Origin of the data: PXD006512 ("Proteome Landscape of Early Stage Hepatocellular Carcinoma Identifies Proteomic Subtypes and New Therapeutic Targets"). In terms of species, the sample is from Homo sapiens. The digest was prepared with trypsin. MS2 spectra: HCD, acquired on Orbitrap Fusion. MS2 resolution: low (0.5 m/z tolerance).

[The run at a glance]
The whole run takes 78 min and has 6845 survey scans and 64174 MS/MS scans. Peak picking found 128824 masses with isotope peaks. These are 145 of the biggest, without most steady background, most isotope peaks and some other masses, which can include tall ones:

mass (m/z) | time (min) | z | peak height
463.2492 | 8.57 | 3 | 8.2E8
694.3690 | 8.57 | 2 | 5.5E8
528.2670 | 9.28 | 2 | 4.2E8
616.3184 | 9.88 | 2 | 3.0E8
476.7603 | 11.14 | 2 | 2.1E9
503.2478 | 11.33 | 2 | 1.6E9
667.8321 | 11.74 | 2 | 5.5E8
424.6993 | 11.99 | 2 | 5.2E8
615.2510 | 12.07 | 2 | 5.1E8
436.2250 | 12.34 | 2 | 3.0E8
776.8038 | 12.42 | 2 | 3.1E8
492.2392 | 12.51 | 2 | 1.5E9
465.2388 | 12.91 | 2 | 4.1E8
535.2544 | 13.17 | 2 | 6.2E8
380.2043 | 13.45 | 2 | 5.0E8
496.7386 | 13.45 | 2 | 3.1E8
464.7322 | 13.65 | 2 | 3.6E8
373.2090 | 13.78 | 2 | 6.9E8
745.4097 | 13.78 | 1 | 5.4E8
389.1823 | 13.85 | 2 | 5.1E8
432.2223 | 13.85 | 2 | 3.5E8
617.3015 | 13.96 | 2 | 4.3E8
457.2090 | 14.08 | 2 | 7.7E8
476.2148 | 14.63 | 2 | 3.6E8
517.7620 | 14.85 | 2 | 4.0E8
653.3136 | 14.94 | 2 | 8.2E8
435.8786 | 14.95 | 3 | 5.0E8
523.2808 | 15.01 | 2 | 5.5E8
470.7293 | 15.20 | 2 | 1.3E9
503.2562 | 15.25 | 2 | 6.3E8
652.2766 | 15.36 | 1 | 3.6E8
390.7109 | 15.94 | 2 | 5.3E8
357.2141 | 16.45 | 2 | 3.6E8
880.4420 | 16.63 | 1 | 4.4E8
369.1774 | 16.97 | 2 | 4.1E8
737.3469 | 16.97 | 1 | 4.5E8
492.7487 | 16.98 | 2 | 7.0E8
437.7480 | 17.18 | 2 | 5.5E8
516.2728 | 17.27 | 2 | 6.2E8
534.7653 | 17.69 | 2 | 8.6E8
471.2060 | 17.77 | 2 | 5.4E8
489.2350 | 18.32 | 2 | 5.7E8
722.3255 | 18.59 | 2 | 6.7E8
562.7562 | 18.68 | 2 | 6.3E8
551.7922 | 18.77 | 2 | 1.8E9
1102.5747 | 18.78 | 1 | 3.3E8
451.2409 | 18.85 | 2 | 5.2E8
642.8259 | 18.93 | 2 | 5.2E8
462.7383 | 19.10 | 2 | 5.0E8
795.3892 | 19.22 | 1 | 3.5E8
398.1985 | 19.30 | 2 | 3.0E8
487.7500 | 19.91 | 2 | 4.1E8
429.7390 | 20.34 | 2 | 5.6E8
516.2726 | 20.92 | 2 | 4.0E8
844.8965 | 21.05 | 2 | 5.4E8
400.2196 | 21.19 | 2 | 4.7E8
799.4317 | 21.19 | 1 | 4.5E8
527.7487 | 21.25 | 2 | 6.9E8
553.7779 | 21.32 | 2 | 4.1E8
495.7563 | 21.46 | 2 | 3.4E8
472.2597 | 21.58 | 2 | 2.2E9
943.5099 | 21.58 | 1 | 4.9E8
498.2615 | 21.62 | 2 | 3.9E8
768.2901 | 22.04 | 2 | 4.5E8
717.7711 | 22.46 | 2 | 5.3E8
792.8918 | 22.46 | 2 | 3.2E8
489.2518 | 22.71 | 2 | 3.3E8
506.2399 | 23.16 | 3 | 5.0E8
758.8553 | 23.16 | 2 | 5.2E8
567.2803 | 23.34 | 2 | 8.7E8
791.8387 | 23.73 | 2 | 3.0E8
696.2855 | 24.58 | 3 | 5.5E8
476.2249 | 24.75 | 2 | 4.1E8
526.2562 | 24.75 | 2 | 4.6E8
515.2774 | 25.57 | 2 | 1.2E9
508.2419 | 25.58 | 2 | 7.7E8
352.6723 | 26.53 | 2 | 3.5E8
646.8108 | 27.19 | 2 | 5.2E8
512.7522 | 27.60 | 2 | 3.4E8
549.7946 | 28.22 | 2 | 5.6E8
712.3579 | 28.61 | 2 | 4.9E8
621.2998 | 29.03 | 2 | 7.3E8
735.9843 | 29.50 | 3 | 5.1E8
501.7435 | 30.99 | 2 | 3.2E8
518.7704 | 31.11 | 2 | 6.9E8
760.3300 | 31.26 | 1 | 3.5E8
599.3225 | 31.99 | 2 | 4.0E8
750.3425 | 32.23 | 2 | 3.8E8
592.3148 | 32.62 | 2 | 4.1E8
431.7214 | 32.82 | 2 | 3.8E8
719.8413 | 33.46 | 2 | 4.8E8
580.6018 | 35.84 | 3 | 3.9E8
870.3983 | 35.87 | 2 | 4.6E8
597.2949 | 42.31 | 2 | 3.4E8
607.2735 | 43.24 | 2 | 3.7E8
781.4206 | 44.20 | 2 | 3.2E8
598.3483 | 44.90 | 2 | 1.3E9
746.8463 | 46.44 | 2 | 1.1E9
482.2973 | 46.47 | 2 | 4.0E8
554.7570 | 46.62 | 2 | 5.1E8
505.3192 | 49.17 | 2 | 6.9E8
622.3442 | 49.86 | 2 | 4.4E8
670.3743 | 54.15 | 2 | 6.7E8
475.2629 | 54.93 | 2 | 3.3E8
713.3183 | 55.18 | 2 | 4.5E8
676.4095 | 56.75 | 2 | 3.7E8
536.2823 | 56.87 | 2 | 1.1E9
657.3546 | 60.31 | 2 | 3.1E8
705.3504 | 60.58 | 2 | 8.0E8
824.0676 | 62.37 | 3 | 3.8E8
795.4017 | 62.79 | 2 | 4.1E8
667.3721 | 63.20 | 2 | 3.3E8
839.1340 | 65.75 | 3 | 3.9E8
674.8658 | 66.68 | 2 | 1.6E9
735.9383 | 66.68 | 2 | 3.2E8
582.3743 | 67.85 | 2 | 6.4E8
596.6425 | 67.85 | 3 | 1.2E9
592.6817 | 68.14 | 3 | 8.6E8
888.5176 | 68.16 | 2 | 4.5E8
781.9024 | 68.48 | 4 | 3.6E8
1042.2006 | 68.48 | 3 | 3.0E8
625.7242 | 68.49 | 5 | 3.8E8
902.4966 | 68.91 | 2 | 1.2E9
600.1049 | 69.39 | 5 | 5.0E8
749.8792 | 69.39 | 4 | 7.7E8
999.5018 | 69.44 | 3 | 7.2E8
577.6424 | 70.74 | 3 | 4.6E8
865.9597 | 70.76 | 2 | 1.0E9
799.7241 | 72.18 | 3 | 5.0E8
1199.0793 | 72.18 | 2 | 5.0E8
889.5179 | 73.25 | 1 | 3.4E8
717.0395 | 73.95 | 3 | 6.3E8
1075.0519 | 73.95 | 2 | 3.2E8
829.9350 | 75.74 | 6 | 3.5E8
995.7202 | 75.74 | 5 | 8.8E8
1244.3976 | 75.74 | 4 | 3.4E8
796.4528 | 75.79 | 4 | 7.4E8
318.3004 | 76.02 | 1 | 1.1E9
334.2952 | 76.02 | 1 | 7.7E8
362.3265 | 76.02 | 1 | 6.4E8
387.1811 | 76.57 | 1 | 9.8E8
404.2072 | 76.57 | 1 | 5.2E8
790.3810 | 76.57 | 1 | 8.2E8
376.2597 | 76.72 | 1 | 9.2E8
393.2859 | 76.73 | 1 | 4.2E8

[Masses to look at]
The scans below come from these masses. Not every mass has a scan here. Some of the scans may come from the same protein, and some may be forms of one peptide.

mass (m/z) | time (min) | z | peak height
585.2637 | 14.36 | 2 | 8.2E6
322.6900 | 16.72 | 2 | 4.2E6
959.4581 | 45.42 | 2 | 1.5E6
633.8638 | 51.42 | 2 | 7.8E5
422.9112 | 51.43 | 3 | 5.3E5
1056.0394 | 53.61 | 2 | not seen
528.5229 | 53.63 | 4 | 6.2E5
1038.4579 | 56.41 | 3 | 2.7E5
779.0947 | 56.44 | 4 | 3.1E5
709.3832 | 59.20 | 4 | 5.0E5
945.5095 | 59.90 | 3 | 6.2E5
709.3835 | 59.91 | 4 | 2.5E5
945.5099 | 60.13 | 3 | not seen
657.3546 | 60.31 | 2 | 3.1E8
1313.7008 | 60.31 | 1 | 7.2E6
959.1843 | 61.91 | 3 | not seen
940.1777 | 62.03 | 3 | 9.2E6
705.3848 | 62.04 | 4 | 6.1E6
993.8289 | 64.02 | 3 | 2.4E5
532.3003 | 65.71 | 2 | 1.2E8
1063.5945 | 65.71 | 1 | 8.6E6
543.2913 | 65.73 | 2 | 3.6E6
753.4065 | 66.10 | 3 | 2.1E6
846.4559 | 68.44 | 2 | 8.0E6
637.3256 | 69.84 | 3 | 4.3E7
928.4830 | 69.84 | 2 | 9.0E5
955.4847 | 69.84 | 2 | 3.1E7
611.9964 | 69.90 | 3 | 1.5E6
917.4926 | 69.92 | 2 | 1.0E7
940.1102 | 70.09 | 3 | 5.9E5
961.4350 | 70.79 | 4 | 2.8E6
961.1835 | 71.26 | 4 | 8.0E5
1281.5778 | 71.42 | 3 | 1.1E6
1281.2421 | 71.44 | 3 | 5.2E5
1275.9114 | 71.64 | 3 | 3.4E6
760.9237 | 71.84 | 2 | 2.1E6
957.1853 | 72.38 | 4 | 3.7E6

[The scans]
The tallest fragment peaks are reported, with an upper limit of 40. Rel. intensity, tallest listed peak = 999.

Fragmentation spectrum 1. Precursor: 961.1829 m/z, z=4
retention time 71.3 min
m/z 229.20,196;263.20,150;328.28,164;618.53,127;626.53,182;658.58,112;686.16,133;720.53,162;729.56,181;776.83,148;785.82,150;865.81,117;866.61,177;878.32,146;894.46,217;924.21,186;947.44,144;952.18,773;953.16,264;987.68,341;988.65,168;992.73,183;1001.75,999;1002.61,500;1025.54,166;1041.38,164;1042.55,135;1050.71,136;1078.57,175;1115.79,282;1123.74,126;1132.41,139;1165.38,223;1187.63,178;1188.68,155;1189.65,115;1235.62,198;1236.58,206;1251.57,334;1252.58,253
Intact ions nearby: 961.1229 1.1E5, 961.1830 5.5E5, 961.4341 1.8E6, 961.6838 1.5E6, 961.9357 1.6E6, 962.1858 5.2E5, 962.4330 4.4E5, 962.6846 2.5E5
Interpretation: AFITHAGSHGVYESIC[+57.0215]N[+0.9840]GVPMVMMPLFGDQM[+15.9949]DNAK
Confidence in the match: 0.30
Alternative assignments: AFITHAGSHGVYESIC[+57.0215]N[+0.9840]GVPMVMM[+15.9949]PLFGDQMDNAK, 0.20; AFITHAGSHGVYESIC[+57.0215]N[+0.9840]GVPMVM[+15.9949]MPLFGDQMDNAK, 0.15; AFITHAGSHGVYESIC[+57.0215]N[+0.9840]GVPM[+15.9949]VMMPLFGDQMDNAK, 0.15
Too few site-determining ions to place the modification firmly.
Explained peaks, assuming the first: y11²⁺ at 626.53 | b13²⁺ at 686.16 | b14²⁺ at 729.56 | b15²⁺ at 785.82 | b16²⁺ at 865.81 | y8 at 894.46 | b18²⁺ at 952.18 | b19-H2O²⁺ at 992.73 | b19²⁺ at 1001.75 | y9 at 1041.38 | y9 13C at 1042.55 | b11 at 1078.57 | b21²⁺ at 1115.79 | y22²⁺ at 1236.58 | y11 at 1251.57 | y11 13C at 1252.58

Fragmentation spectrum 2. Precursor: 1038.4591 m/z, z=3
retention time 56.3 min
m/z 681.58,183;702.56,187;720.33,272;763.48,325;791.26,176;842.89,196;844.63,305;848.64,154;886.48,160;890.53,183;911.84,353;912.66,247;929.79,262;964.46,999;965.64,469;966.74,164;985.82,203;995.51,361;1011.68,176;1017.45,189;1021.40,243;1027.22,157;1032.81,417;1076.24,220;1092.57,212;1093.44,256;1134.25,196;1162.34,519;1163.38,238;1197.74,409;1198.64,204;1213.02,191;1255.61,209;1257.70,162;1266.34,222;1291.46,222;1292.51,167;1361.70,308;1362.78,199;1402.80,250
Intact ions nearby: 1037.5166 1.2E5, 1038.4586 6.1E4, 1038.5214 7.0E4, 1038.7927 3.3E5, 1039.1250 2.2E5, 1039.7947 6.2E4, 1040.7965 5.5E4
Interpretation: C[+57.0215]SMGFHAGWEQPHWFYKPGQDTQYR
Confidence in the match: 0.90
Explained peaks: b6 at 720.33 | b13²⁺ at 763.48 | b7 at 791.26 | y20³⁺ at 844.63 | y14²⁺ at 911.84 | b15²⁺ at 929.79 | y8 at 964.46 | y8 13C at 965.64 | b16²⁺ at 1011.68 | precursor-H2O³⁺ at 1032.81 | y9 at 1092.57 | y18²⁺ at 1162.34 | y19²⁺ at 1197.74 | y10 at 1255.61 | y20²⁺ at 1266.34 | b11 at 1291.46 | b11 13C at 1292.51 | y11 at 1402.80

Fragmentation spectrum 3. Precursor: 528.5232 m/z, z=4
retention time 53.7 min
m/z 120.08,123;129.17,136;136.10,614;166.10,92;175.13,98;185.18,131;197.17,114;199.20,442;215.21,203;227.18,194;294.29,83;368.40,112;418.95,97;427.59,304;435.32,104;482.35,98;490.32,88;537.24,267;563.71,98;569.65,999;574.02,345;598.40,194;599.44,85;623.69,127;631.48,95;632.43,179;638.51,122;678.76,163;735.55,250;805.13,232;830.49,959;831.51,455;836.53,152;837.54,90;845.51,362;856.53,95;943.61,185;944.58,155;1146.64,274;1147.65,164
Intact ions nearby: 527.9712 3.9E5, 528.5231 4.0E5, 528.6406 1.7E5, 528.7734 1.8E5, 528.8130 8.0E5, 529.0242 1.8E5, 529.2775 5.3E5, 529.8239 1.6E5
Interpretation: ELYPGNYKPNVTHYFLR
Confidence in the match: 0.99
Explained peaks: F immonium at 120.08 | Y immonium at 136.10 | y1 at 175.13 | a2 at 215.21 | y5²⁺ at 368.40 | y6²⁺ at 418.95 | y3 at 435.32 | y13³⁺ at 537.24 | y14³⁺ at 569.65 | y9²⁺ at 574.02 | y4 at 598.40 | y4 13C at 599.44 | y5 at 735.55 | y13²⁺ at 805.13 | y6 at 836.53 | y9 at 1146.64 | y9 13C at 1147.65

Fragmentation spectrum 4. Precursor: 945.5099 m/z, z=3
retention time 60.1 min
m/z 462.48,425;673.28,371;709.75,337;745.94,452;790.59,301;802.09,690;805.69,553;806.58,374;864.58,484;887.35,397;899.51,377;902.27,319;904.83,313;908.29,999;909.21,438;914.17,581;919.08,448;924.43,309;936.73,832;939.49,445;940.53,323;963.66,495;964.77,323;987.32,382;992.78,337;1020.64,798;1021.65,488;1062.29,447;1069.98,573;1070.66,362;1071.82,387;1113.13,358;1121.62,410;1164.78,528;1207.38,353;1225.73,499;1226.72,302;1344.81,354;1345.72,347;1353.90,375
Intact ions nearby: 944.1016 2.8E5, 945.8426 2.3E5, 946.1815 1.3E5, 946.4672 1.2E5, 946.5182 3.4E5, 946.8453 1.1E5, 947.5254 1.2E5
Interpretation: M[+15.9949]IGLEHPLIPVQHQYVVTSTISEVK
Confidence in the match: 0.90
Explained peaks: y4 at 462.48 | b12²⁺ at 673.28 | y13²⁺ at 745.94 | b14²⁺ at 805.69 | y8 at 864.58 | b15²⁺ at 887.35 | y16²⁺ at 908.29 | b16²⁺ at 936.73 | y9 at 963.66 | b9 at 1020.64 | b9 13C at 1021.65 | y19²⁺ at 1069.98 | y11 at 1225.73 | y11 13C at 1226.72 | y12 at 1353.90

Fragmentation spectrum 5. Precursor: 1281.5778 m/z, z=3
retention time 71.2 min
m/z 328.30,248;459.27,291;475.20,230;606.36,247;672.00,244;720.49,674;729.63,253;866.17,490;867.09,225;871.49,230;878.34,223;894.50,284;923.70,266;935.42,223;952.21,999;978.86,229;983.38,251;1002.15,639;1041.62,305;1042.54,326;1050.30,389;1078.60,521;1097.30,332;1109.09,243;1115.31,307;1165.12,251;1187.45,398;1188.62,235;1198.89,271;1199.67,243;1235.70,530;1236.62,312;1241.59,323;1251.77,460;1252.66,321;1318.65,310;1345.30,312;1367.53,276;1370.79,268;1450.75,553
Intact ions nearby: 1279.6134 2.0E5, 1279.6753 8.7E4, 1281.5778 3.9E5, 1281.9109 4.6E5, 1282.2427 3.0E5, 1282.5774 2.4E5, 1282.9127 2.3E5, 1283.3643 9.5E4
Interpretation: no peptide assigned

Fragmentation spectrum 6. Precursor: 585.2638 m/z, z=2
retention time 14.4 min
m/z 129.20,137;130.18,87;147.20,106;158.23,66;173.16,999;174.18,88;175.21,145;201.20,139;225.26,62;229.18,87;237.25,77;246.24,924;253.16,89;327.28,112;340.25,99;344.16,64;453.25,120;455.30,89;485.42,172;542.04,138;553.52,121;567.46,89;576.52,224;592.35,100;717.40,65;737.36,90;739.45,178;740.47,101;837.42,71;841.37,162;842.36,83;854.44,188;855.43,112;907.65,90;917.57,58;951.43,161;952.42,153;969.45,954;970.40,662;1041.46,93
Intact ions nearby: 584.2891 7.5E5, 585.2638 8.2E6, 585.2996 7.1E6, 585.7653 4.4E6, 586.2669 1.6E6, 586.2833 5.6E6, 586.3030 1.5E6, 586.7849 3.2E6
Interpretation: none found

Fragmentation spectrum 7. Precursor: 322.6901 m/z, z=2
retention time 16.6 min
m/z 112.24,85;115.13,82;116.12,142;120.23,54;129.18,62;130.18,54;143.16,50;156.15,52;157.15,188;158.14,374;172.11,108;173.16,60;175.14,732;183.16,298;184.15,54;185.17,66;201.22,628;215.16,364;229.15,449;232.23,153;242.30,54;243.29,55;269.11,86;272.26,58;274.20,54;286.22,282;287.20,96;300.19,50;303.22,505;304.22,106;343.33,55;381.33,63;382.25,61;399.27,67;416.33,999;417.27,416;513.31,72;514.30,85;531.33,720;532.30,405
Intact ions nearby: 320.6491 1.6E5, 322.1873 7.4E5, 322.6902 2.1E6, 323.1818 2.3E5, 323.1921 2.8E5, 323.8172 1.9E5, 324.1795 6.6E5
Interpretation: NGGVGIK
Confidence in the match: 0.55
Explained peaks: y1-H2O at 129.18 | b2 at 172.11 | a3 at 201.22 | b3 at 229.15 | y2-H2O at 242.30 | y2-NH3 at 243.29 | y4-NH3 at 399.27 | y4 at 416.33 | y6-NH3 at 513.31

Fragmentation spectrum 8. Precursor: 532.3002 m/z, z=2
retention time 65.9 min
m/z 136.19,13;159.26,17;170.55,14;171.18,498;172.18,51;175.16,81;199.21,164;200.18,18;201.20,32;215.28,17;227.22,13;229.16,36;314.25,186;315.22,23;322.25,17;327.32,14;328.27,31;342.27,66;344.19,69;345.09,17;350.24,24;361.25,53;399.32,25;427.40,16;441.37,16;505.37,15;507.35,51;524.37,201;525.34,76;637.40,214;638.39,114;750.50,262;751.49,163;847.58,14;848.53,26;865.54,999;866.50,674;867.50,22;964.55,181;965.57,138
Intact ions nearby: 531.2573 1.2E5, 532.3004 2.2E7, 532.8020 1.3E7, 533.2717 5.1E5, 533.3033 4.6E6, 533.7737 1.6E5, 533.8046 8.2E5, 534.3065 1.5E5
Interpretation: VVDLLYWR
Confidence in the match: 0.99
Explained peaks: a2 at 171.18 | y1 at 175.16 | b2 at 199.21 | b3 at 314.25 | y2-NH3 at 344.19 | y2 at 361.25 | a4 at 399.32 | b4 at 427.40 | y3-NH3 at 507.35 | y3 at 524.37 | y3 13C at 525.34 | y4 at 637.40 | y4 13C at 638.39 | y5 at 750.50 | y5 13C at 751.49 | y6-NH3 at 848.53 | y6 at 865.54 | y6 13C at 866.50 | y7 at 964.55 | y7 13C at 965.57

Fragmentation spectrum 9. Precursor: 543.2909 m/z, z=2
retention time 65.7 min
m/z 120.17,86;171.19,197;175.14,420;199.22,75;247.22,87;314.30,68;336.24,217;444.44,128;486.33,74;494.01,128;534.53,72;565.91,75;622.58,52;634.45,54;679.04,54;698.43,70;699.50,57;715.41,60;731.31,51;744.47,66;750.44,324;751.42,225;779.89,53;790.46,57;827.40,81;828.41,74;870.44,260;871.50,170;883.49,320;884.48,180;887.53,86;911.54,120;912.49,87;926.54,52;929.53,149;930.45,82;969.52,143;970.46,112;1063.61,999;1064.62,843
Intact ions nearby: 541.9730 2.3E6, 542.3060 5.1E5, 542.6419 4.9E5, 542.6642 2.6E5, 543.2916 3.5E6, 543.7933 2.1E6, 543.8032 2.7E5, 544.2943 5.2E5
Compared with scan 8, this peptide measures about 21.98 Da heavier. Recurring here: that scan's b2, y1 and y5. Shifted by that mass: that scan's b3 to 336.24, y6 to 887.53.
Interpretation: VVDLLYWR with a sodium ion in place of a proton (+21.982 Da); the site is not settled
Confidence in the match: 0.90
Explained peaks: a2 at 171.19 | y1 at 175.14 | b2 at 199.22 | b3 at 336.24 | y6²⁺ at 444.44 | y7²⁺ at 494.01 | y5 at 750.44 | y6-NH3 at 870.44 | y6-NH3 13C at 871.50 | a7 at 883.49 | y6 at 887.53 | b7 at 911.54 | b7 13C at 912.49 | y7-NH3 at 969.52 | y7-NH3 13C at 970.46

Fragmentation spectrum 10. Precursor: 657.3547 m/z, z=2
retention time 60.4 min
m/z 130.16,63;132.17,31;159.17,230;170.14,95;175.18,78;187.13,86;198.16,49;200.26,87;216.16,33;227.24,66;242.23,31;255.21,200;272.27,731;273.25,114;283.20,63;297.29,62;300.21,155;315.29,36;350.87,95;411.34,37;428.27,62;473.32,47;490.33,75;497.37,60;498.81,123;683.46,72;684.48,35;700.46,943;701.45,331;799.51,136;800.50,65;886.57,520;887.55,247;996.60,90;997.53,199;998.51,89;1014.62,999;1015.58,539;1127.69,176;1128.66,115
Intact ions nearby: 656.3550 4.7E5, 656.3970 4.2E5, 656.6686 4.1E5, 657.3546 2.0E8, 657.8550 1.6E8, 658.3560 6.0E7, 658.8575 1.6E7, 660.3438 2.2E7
Interpretation: WIQSVPIWER
Confidence in the match: 0.99
Explained peaks: y1 at 175.18 | a2 at 272.27 | b2-NH3 at 283.20 | b2 at 300.21 | y5²⁺ at 350.87 | b3-NH3 at 411.34 | b3 at 428.27 | y3-NH3 at 473.32 | y3 at 490.33 | b4-H2O at 497.37 | y8-H2O²⁺ at 498.81 | y5 at 700.46 | y5 13C at 701.45 | y6 at 799.51 | y6 13C at 800.50 | y7 at 886.57 | y7 13C at 887.55 | y8-H2O at 996.60 | y8-NH3 at 997.53 | y8-NH3 13C at 998.51 | y8 at 1014.62 | y8 13C at 1015.58 | y9 at 1127.69 | y9 13C at 1128.66

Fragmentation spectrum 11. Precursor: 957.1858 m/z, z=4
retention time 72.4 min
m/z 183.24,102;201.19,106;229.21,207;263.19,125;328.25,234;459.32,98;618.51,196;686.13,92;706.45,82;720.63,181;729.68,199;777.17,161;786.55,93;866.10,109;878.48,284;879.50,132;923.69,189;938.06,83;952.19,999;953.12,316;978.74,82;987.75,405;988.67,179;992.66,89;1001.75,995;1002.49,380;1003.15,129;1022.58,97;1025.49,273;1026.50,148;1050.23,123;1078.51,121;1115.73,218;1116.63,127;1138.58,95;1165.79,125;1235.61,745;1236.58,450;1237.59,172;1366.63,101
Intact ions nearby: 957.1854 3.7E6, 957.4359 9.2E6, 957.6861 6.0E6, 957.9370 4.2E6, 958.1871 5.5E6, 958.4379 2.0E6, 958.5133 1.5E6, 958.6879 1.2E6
Interpretation: AFITHAGSHGVYESIC[+57.0215]N[+0.9840]GVPMVMMPLFGDQMDNAK
Confidence in the match: 0.70
Explained peaks: b2-H2O or y2-NH3 at 201.19 | y11²⁺ at 618.51 | b13²⁺ at 686.13 | y6 at 706.45 | b14²⁺ at 729.68 | b22³⁺ or b15-H2O²⁺ at 777.17 | b16²⁺ at 866.10 | y8 at 878.48 | y8 13C at 879.50 | b17²⁺ at 923.69 | b18²⁺ at 952.19 | b19-H2O²⁺ at 992.66 | b19²⁺ at 1001.75 | b28³⁺ at 1002.49 | y9 at 1025.49 | y9 13C at 1026.50 | b20²⁺ at 1050.23 | b11 at 1078.51 | b21²⁺ at 1115.73 | y10 at 1138.58 | y11 at 1235.61 | y11 13C at 1236.58 | y12 at 1366.63

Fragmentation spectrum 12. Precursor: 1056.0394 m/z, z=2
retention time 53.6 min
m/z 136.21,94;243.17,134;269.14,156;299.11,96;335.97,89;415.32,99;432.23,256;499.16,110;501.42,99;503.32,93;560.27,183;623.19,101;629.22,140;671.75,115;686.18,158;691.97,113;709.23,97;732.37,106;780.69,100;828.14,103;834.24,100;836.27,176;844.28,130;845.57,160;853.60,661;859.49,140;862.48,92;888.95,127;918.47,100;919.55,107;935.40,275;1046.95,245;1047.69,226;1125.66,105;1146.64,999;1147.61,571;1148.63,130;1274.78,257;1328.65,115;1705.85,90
Interpretation: ELYPGNYKPNVTHYFLR
Confidence in the match: 0.99
Explained peaks: Y immonium at 136.21 | b2 at 243.17 | b4 at 503.32 | b5 at 560.27 | y14²⁺ at 853.60 | y7-NH3 at 918.47 | y7 or y15²⁺ at 935.40 | precursor-H2O²⁺ at 1046.95 | y9 at 1146.64 | y9 13C at 1147.61 | y10 at 1274.78 | y14 at 1705.85

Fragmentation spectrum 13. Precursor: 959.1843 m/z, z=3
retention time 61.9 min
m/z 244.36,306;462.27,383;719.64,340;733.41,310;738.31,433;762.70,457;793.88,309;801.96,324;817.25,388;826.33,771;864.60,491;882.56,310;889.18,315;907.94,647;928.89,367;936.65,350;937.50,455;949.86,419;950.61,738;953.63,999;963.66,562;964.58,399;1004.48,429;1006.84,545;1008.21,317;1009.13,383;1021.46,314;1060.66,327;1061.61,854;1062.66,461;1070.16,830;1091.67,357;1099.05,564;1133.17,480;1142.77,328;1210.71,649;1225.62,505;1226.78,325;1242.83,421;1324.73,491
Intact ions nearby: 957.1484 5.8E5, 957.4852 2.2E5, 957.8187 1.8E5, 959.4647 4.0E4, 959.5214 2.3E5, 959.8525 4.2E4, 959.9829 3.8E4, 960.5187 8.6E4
Interpretation: MIGLEH[+57.0215]PLIPVQHQYVVTSTISEVK
Confidence in the match: 0.30
Alternative assignments: M[+57.0215]IGLEHPLIPVQHQYVVTSTISEVK, 0.05
Too few site-determining ions to place the modification firmly.
Explained peaks, assuming the first: y4 at 462.27 | b6 at 738.31 | b14²⁺ at 826.33 | y8 at 864.60 | y16²⁺ or b15²⁺ at 907.94 | y9 at 963.66 | b17²⁺ at 1006.84 | y18²⁺ at 1021.46 | b9 at 1061.61 | y11 at 1225.62 | y11 13C at 1226.78

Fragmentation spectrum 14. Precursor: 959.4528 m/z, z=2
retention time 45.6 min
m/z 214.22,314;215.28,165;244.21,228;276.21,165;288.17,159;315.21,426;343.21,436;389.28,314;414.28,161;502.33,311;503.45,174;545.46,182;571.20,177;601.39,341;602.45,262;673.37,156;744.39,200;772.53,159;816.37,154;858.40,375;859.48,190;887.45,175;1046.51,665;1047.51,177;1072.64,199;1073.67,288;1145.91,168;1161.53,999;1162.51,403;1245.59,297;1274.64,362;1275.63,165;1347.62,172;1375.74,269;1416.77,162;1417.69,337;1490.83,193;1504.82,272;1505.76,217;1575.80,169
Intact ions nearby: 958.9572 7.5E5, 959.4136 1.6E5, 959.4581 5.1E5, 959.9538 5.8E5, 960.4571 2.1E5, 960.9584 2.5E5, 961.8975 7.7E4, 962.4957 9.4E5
Interpretation: unidentified

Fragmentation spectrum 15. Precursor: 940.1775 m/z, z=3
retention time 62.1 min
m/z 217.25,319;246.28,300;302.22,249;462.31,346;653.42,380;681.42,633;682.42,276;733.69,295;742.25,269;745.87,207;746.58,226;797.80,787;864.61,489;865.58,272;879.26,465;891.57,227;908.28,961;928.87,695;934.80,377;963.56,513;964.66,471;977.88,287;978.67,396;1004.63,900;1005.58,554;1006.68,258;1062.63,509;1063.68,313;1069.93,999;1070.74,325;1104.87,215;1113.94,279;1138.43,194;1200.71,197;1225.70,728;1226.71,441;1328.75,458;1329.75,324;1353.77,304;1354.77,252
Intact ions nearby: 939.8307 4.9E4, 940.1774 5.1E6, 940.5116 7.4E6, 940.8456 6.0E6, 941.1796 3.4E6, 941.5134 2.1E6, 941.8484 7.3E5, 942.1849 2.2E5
Compared with scan 4, the neutral mass is about 16.00 Da lighter. The peaks in common include that scan's y4, y8, y9, y11, y12, y13²⁺, y16²⁺ and y19²⁺. Shifted by that mass, divided by the ion's charge: scan 4's b9 to 1004.63, b14²⁺ to 797.80, b15²⁺ to 879.26, b16²⁺ to 928.87.
Interpretation: MIGLEHPLIPVQHQYVVTSTISEVK
Confidence in the match: 0.99
Explained peaks: a2 at 217.25 | y2 at 246.28 | b3 at 302.22 | y4 at 462.31 | b6 at 681.42 | b6 13C at 682.42 | b13²⁺ at 733.69 | y13²⁺ at 745.87 | b14²⁺ at 797.80 | y8 at 864.61 | y8 13C at 865.58 | b15²⁺ at 879.26 | b8 at 891.57 | y16²⁺ at 908.28 | b16²⁺ at 928.87 | y9 at 963.56 | b17²⁺ at 977.88 | b9 at 1004.63 | b9 13C at 1005.58 | y10 at 1062.63 | y10 13C at 1063.68 | y19²⁺ at 1069.93 | b20-H2O²⁺ or b20-NH3²⁺ at 1113.94 | y20²⁺ at 1138.43 | b11 at 1200.71 | y11 at 1225.70 | y11 13C at 1226.71 | b12 at 1328.75 | b12 13C at 1329.75 | y12 at 1353.77 | y12 13C at 1354.77

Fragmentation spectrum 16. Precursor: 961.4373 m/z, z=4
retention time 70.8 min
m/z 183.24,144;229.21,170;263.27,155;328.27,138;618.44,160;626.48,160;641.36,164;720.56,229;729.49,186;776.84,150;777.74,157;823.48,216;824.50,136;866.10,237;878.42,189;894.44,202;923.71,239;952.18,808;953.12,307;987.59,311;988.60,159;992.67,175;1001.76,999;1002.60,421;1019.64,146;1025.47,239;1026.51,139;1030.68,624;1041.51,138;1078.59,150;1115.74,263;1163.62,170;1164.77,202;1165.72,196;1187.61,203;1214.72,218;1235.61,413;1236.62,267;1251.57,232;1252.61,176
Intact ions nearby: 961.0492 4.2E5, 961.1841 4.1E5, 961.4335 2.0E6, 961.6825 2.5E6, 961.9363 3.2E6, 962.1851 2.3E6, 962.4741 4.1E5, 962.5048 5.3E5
Interpretation: AFITHAGSHGVYESIC[+57.0215]N[+0.9840]GVPMVM[+15.9949]MPLFGDQMDNAK with an M+1 precursor
Confidence in the match: 0.85
Explained peaks: y11²⁺ at 618.44 | b6 at 641.36 | b14²⁺ at 729.49 | b16²⁺ at 866.10 | y8 at 878.42 | a9 at 894.44 | b17²⁺ at 923.71 | b18²⁺ at 952.18 | b19-H2O²⁺ at 992.67 | b19²⁺ at 1001.76 | y9 at 1025.47 | y9 13C at 1026.51 | b11 at 1078.59 | b21²⁺ at 1115.74 | y11 at 1235.61

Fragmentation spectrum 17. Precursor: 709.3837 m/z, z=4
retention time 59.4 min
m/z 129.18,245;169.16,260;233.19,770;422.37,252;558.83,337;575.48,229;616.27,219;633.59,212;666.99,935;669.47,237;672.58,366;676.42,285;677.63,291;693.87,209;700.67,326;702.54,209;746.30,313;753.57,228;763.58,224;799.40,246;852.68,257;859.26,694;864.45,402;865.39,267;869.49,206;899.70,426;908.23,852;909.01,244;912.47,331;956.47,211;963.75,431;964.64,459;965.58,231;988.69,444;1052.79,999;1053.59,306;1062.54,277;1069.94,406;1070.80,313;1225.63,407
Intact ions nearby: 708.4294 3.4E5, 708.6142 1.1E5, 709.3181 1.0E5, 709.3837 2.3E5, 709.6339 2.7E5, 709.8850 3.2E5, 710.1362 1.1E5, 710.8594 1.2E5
The same neutral mass as scan 4, at another charge. Shared peaks include that scan's y8, y11, y13²⁺, y16²⁺ and y19²⁺.
Interpretation: M[+15.9949]IGLEHPLIPVQHQYVVTSTISEVK
Confidence in the match: 0.99
Explained peaks: y1-H2O at 129.18 | a2 at 233.19 | y5 at 575.48 | y6 at 676.42 | y12²⁺ at 677.63 | y13²⁺ at 746.30 | y7 at 763.58 | y15²⁺ or y23³⁺ at 859.26 | y8 at 864.45 | y8 13C at 865.39 | y16²⁺ at 908.23 | y17²⁺ at 964.64 | y10 at 1062.54 | y19²⁺ at 1069.94 | y11 at 1225.63

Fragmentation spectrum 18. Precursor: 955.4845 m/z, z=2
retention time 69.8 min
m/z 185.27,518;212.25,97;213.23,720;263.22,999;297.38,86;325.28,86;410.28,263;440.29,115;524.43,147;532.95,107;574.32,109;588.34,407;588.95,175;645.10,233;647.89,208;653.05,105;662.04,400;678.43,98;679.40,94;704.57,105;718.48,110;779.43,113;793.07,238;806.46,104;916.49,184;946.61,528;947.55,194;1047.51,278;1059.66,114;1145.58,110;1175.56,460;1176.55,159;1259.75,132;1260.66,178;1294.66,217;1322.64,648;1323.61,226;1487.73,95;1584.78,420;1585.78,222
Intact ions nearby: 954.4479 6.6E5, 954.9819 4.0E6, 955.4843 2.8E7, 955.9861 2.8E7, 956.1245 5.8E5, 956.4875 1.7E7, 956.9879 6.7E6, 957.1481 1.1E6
Interpretation: LVLPGGIDTHTHMQFPF
Confidence in the match: 0.99
Explained peaks: a2 at 185.27 | b2 at 213.23 | y2 at 263.22 | y3 at 410.28 | y14²⁺ at 793.07 | y6 at 806.46 | precursor-H2O²⁺ at 946.61 | y9 at 1145.58 | y10 at 1260.66 | y13 at 1487.73 | y14 at 1584.78 | y14 13C at 1585.78

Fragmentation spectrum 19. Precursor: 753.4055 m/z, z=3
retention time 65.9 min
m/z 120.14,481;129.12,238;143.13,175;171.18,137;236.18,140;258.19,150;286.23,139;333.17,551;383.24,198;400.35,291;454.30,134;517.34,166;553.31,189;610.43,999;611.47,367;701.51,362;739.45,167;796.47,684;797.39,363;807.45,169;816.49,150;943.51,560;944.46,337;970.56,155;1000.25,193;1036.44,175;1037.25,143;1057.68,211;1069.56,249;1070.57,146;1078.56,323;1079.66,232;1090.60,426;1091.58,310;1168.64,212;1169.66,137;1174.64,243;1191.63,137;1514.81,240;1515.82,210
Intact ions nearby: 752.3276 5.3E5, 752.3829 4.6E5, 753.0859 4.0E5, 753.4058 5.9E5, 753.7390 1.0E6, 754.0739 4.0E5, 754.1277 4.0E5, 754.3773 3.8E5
Interpretation: VC[+57.0215]TGVVKPDIVFFGEPLPQR
Confidence in the match: 0.99
Explained peaks: F immonium at 120.14 | y2-NH3 at 286.23 | a3 at 333.17 | y3-NH3 at 383.24 | y3 at 400.35 | b5 at 517.34 | y5 at 610.43 | y5 13C at 611.47 | y6 at 739.45 | y7 at 796.47 | y7 13C at 797.39 | y8 at 943.51 | y8 13C at 944.46 | y18²⁺ at 1000.25 | b10 at 1069.56 | b10 13C at 1070.57 | y9 at 1090.60 | y9 13C at 1091.58 | b11 at 1168.64 | b11 13C at 1169.66 | y13 at 1514.81 | y13 13C at 1515.82

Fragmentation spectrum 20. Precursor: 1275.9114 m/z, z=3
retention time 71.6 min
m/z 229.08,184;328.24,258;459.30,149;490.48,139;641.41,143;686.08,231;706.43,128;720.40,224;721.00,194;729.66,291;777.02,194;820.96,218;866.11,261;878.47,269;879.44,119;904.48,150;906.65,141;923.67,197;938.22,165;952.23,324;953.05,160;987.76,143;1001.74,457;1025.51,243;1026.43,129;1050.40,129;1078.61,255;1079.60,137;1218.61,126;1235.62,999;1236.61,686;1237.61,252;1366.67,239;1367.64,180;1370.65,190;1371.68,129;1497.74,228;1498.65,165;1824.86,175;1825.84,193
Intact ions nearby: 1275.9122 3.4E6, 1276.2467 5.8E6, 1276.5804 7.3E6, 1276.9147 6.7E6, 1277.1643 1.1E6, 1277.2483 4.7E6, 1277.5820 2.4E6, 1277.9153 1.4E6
Interpretation: AFITHAGSHGVYESIC[+57.0215]N[+0.9840]GVPMVMMPLFGDQMDNAK
Confidence in the match: 0.80
Explained peaks: b10²⁺ at 490.48 | b6 at 641.41 | b13²⁺ at 686.08 | y6 at 706.43 | b14²⁺ at 729.66 | b15-H2O²⁺ or b22³⁺ at 777.02 | b23³⁺ at 820.96 | b16²⁺ at 866.11 | y8 at 878.47 | y8 13C at 879.44 | b9-H2O at 904.48 | b17²⁺ at 923.67 | b18²⁺ at 952.23 | b19²⁺ at 1001.74 | y9 at 1025.51 | y9 13C at 1026.43 | b20²⁺ at 1050.40 | b11 at 1078.61 | b11 13C at 1079.60 | y11-NH3 at 1218.61 | y11 at 1235.62 | y11 13C at 1236.61 | y12 at 1366.67 | y12 13C at 1367.64 | b13 at 1370.65 | b13 13C at 1371.68 | y13 at 1497.74 | y13 13C at 1498.65 | y16 at 1824.86 | y16 13C at 1825.84

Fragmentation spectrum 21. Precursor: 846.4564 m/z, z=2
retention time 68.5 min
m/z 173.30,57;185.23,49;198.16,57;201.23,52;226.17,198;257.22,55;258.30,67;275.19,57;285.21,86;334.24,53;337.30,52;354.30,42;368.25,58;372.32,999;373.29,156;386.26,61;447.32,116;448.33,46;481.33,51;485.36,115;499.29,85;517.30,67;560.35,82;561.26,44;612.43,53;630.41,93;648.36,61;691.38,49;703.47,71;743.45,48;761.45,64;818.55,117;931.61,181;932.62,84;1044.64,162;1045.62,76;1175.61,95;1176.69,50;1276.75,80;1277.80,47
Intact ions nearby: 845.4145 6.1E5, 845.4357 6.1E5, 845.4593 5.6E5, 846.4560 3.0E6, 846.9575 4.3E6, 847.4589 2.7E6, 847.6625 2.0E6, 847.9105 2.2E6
Interpretation: LSGGTTMIIDFAIPQK
Confidence in the match: 0.99
Explained peaks: a2 at 173.30 | b2 at 201.23 | y2-H2O at 257.22 | y2 at 275.19 | y3-H2O at 354.30 | y3 at 372.32 | y3 13C at 373.29 | y4 at 485.36 | b6-H2O at 499.29 | b6 at 517.30 | b7-H2O at 630.41 | b7 at 648.36 | y6 at 703.47 | b8-H2O at 743.45 | b8 at 761.45 | y7 at 818.55 | y8 at 931.61 | y8 13C at 932.62 | y9 at 1044.64 | y9 13C at 1045.62 | y10 at 1175.61 | y10 13C at 1176.69 | y11 at 1276.75 | y11 13C at 1277.80

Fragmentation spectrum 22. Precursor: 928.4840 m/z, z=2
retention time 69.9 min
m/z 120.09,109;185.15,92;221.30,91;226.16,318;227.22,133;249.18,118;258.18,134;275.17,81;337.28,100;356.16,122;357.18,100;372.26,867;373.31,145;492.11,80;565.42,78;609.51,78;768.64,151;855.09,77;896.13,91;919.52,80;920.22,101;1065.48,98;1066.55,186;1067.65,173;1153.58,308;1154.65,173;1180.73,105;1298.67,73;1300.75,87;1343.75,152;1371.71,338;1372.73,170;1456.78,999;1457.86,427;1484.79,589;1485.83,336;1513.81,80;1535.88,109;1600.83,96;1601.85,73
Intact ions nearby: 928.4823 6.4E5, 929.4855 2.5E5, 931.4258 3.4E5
Interpretation: AALSGGTTMIIDFAIPQK + a sodium ion in place of a proton (+21.982 Da) (site open)
Confidence in the match: 0.90
Explained peaks: F immonium at 120.09 | y2-NH3 at 258.18 | y2 at 275.17 | y3 at 372.26 | y3 13C at 373.31 | precursor-H2O²⁺ at 919.52 | y9 at 1066.55 | b12 at 1153.58 | b12 13C at 1154.65 | y10-NH3 at 1180.73 | y11 at 1298.67 | b13 at 1300.75 | a14 at 1343.75 | b14 at 1371.71 | b14 13C at 1372.73 | y13 at 1456.78 | y13 13C at 1457.86 | b15 at 1484.79 | b15 13C at 1485.83 | y14 at 1513.81 | y15 at 1600.83 | y15 13C at 1601.85

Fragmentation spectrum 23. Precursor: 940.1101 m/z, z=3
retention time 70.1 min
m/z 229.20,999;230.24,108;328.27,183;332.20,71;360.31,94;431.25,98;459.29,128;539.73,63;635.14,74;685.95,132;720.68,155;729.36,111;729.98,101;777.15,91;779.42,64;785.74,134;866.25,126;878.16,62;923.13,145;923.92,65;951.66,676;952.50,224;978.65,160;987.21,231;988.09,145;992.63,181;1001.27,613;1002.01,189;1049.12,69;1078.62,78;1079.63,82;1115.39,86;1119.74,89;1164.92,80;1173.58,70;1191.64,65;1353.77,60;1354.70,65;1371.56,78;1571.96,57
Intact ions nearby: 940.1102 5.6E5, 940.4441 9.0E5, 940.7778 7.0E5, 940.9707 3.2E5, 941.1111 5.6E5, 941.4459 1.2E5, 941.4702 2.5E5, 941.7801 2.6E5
Interpretation: AFITHAGSHGVYESIC[+57.0215]NGVPMVMMPL
Confidence in the match: 0.99
Explained peaks: y2 at 229.20 | b3 at 332.20 | y3 at 360.31 | b11²⁺ at 539.73 | b13²⁺ at 685.95 | b14-H2O²⁺ at 720.68 | b14²⁺ at 729.36 | b15-H2O²⁺ or b22³⁺ at 777.15 | b15²⁺ or b8 at 785.74 | b16²⁺ at 866.25 | b17²⁺ at 923.13 | b18²⁺ at 951.66 | b19²⁺ at 1001.27 | b11 at 1078.62 | b21²⁺ at 1115.39 | b22²⁺ at 1164.92

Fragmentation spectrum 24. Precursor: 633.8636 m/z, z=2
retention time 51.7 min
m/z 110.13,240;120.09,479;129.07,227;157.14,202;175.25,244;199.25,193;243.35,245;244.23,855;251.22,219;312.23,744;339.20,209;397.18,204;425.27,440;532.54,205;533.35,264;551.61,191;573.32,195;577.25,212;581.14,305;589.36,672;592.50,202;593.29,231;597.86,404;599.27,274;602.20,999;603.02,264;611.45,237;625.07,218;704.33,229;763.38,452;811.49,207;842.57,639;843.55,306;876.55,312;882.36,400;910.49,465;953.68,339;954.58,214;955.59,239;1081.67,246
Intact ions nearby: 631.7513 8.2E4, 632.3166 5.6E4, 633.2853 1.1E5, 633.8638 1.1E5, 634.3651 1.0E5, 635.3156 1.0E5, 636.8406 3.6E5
Interpretation: SSHLPIQLFPK
Confidence in the match: 0.99
Explained peaks: H immonium at 110.13 | F immonium at 120.09 | y1-H2O at 129.07 | b2-H2O at 157.14 | b2 at 175.25 | y2 at 244.23 | b3 at 312.23 | a4 at 397.18 | b4 at 425.27 | precursor-H2O²⁺ at 625.07 | b7 at 763.38 | y7 at 842.57 | y7 13C at 843.55 | b8 at 876.55 | y8 at 955.59

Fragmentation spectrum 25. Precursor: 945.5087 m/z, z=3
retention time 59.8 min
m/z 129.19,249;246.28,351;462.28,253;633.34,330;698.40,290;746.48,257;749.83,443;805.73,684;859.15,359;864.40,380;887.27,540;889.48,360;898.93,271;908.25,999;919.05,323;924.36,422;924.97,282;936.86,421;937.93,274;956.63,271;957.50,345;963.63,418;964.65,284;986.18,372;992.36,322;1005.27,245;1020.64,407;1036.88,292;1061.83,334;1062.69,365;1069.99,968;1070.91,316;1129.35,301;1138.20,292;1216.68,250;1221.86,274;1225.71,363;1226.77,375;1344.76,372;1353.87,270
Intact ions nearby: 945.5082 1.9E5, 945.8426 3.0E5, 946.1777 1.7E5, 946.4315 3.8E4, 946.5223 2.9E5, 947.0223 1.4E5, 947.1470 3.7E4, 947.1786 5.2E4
Same neutral mass as scan 17, at another charge and at about the same time. Shared peaks include scan 17's y8, y10, y11, y16²⁺ and y19²⁺.
Interpretation: M[+15.9949]IGLEHPLIPVQHQYVVTSTISEVK
Confidence in the match: 0.99
Explained peaks: y1-H2O at 129.19 | y2 at 246.28 | y4 at 462.28 | b14²⁺ at 805.73 | y23³⁺ at 859.15 | y8 at 864.40 | b15²⁺ at 887.27 | y16²⁺ at 908.25 | b16²⁺ at 936.86 | y9 at 963.63 | b17²⁺ at 986.18 | b9 at 1020.64 | b18²⁺ at 1036.88 | y10 at 1062.69 | y19²⁺ at 1069.99 | y20²⁺ at 1138.20 | b11 at 1216.68 | b22-H2O²⁺ at 1221.86 | y11 at 1225.71 | b12 or b24²⁺ at 1344.76 | y12 at 1353.87

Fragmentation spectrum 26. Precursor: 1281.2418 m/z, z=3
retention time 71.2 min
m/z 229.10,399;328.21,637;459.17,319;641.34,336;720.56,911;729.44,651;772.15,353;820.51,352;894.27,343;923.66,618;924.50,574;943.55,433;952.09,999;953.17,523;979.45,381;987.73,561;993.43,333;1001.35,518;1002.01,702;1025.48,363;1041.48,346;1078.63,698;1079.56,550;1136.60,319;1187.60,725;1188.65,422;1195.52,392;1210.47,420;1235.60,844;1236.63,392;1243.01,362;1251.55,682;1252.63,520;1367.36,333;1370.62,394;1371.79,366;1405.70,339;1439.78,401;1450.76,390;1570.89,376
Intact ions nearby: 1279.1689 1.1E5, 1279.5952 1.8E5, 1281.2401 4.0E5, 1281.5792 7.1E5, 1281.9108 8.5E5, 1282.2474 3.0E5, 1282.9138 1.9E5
Against scan 23, this peptide measures about 1023.40 Da heavier. Recurring here: that scan's b11, b14²⁺, b18²⁺ and b19²⁺.
Interpretation: AFITHAGSHGVYESIC[+57.0215]N[+0.9840]GVPMVMMPLFGDQM[+15.9949]DNAK
Confidence in the match: 0.75
Explained peaks: b6 at 641.34 | b14²⁺ at 729.44 | y8 at 894.27 | b17²⁺ at 923.66 | b18²⁺ at 952.09 | b10 at 979.45 | b19²⁺ at 1001.35 | y9 at 1041.48 | b11 at 1078.63 | b11 13C at 1079.56 | y20²⁺ at 1136.60 | y11 at 1251.55 | y11 13C at 1252.63 | b13 at 1370.62 | b13 13C at 1371.79 | b15 at 1570.89

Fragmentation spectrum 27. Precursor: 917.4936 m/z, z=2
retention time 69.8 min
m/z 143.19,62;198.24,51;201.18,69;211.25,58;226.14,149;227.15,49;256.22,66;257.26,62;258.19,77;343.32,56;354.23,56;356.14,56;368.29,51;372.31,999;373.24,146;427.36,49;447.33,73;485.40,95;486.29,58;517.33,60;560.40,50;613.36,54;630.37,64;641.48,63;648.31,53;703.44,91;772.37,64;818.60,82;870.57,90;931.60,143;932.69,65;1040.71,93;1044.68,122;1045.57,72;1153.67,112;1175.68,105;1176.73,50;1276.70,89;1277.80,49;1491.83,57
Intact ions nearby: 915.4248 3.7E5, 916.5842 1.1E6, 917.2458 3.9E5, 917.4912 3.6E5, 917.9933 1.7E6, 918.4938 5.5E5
Compared with scan 22, the neutral mass is about 21.98 Da lighter. Shared peaks include that scan's y3. Shifted by that mass: that scan's y9 to 1044.68, y11 to 1276.70, y14 to 1491.83.
Interpretation: AALSGGTTMIIDFAIPQK
Confidence in the match: 0.99
Explained peaks: b2 at 143.19 | b3 at 256.22 | y2-NH3 at 258.19 | b4 at 343.32 | y3-H2O at 354.23 | y3 at 372.31 | y3 13C at 373.24 | y4 at 485.40 | b8-H2O at 641.48 | y6 at 703.44 | b9-H2O at 772.37 | y7 at 818.60 | y8 at 931.60 | y8 13C at 932.69 | y9 at 1044.68 | y9 13C at 1045.57 | y10 at 1175.68 | y10 13C at 1176.73 | y11 at 1276.70 | y11 13C at 1277.80 | y14 at 1491.83

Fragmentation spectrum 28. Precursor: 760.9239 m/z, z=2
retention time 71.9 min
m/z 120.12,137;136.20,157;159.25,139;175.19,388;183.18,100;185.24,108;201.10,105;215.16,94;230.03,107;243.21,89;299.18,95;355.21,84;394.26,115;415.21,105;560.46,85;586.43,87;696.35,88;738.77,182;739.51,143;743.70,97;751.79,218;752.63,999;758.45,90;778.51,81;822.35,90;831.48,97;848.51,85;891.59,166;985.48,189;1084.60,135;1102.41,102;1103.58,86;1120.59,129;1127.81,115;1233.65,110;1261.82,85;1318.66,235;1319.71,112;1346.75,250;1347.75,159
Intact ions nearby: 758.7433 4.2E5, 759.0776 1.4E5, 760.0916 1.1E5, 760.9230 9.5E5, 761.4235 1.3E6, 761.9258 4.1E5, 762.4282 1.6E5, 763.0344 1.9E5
Interpretation: not identified

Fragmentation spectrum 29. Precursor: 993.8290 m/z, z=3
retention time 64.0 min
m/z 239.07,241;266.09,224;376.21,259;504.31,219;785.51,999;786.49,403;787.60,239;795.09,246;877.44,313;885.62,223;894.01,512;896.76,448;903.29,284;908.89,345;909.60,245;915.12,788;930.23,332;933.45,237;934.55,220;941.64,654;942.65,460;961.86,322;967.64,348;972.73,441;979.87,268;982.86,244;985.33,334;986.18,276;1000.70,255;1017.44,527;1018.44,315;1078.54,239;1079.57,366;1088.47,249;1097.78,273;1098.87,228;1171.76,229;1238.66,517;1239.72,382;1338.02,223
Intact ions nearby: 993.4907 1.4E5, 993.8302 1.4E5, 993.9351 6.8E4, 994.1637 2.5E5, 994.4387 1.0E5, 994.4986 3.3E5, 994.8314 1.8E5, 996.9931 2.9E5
Interpretation: THHQAVNFNIFEGM[+15.9949]VC[+57.0215]HGVPLVTISR
Confidence in the match: 0.90
Explained peaks: b2 at 239.07 | b3 at 376.21 | b4 at 504.31 | y7 at 785.51 | y7 13C at 786.49 | y16²⁺ at 909.60 | y9 at 941.64 | y9 13C at 942.65 | y10 at 1078.54 | b19²⁺ at 1097.78 | y11 at 1238.66 | y11 13C at 1239.72 | y12 at 1338.02

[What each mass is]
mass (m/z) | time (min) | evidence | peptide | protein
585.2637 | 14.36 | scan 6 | no label | -
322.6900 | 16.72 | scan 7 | NGGVGIK (uncertain) | HSPH1, if the peptide is right
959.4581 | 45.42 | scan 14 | no label | -
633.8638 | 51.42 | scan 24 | SSHLPIQLFPK | SULT2A1
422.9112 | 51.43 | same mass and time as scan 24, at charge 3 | SSHLPIQLFPK | SULT2A1
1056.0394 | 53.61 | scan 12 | ELYPGNYKPNVTHYFLR | SIRT3
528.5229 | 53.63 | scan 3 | ELYPGNYKPNVTHYFLR | SIRT3
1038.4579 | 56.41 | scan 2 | C[+57.0215]SMGFHAGWEQPHWFYKPGQDTQYR | DMGDH
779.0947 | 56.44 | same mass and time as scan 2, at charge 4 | C[+57.0215]SMGFHAGWEQPHWFYKPGQDTQYR | DMGDH
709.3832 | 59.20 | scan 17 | M[+15.9949]IGLEHPLIPVQHQYVVTSTISEVK | DMGDH
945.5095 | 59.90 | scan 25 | M[+15.9949]IGLEHPLIPVQHQYVVTSTISEVK | DMGDH
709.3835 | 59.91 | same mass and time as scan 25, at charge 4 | M[+15.9949]IGLEHPLIPVQHQYVVTSTISEVK | DMGDH
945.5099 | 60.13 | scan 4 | M[+15.9949]IGLEHPLIPVQHQYVVTSTISEVK | DMGDH
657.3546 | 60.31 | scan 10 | WIQSVPIWER | SULT2A1
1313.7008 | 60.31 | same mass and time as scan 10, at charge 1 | WIQSVPIWER | SULT2A1
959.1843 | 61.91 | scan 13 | MIGLEH[+57.0215]PLIPVQHQYVVTSTISEVK (only a guess) | DMGDH, if the peptide is right
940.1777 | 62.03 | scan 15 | MIGLEHPLIPVQHQYVVTSTISEVK | DMGDH
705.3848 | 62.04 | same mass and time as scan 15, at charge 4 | MIGLEHPLIPVQHQYVVTSTISEVK | DMGDH
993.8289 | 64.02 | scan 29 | THHQAVNFNIFEGM[+15.9949]VC[+57.0215]HGVPLVTISR | DPYS
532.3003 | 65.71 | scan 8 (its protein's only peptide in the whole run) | VVDLLYWR | RTN4 (rests on one peptide)
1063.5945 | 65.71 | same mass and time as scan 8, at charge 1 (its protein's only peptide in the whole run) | VVDLLYWR | RTN4 (rests on one peptide)
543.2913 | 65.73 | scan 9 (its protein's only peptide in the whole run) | VVDLLYWR with a sodium ion in place of a proton (+21.982 Da) (unlocalised) | RTN4 (rests on one peptide)
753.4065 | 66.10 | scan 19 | VC[+57.0215]TGVVKPDIVFFGEPLPQR | SIRT3
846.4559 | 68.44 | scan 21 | LSGGTTMIIDFAIPQK | DPYS
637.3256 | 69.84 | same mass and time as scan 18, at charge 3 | LVLPGGIDTHTHMQFPF | DPYS
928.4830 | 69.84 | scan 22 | AALSGGTTMIIDFAIPQK + a sodium ion in place of a proton (+21.982 Da) (site open) | DPYS
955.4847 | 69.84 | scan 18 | LVLPGGIDTHTHMQFPF | DPYS
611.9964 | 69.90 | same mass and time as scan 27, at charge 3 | AALSGGTTMIIDFAIPQK | DPYS
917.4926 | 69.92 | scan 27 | AALSGGTTMIIDFAIPQK | DPYS
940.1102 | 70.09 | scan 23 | AFITHAGSHGVYESIC[+57.0215]NGVPMVMMPL | UGT1A4 (or a close relative)
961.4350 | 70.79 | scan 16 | AFITHAGSHGVYESIC[+57.0215]N[+0.9840]GVPMVM[+15.9949]MPLFGDQMDNAK with an M+1 precursor | UGT1A4 (or a close relative)
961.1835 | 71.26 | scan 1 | AFITHAGSHGVYESIC[+57.0215]N[+0.9840]GVPMVMMPLFGDQM[+15.9949]DNAK (site uncertain) | UGT1A4 (or a close relative)
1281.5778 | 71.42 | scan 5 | no label | -
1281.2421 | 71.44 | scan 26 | AFITHAGSHGVYESIC[+57.0215]N[+0.9840]GVPMVMMPLFGDQM[+15.9949]DNAK (uncertain) | UGT1A4 (or a close relative), if the peptide is right
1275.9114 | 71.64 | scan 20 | AFITHAGSHGVYESIC[+57.0215]N[+0.9840]GVPMVMMPLFGDQMDNAK (uncertain) | UGT1A4 (or a close relative), if the peptide is right
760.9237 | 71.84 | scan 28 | no label | -
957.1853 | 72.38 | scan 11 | AFITHAGSHGVYESIC[+57.0215]N[+0.9840]GVPMVMMPLFGDQMDNAK (uncertain) | UGT1A4 (or a close relative), if the peptide is right

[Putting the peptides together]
- Scans 1, 16 and 23: 2 peptides of UDP-glucuronosyltransferase 1A4 (UGT1A4, P22310). These scans cover residues 369-403 of its 534 residues. Each could also come from a close relative. Scans 11, 20 and 26 may belong here too.
- Scans 2, 4, 15, 17 and 25: 2 peptides of Dimethylglycine dehydrogenase, mitochondrial (DMGDH, Q9UI17). These scans cover residues 258-282 and 482-506 of its 866 residues. Scan 13 may belong here too.
- Scans 3, 12 and 19: 2 peptides of NAD-dependent protein deacetylase sirtuin-3, mitochondrial (SIRT3, Q9NTG7). These scans cover residues 198-214 and 282-301 of its 399 residues.
- Scans 10 and 24: 2 peptides of Sulfotransferase 2A1 (SULT2A1, Q06520). These scans cover residues 65-74 and 97-107 of its 285 residues.
- Scans 18, 21, 22, 27 and 29: 4 peptides of Dihydropyrimidinase (DPYS, Q14117). These scans cover residues 58-74, 89-106 and 418-443 of its 519 residues.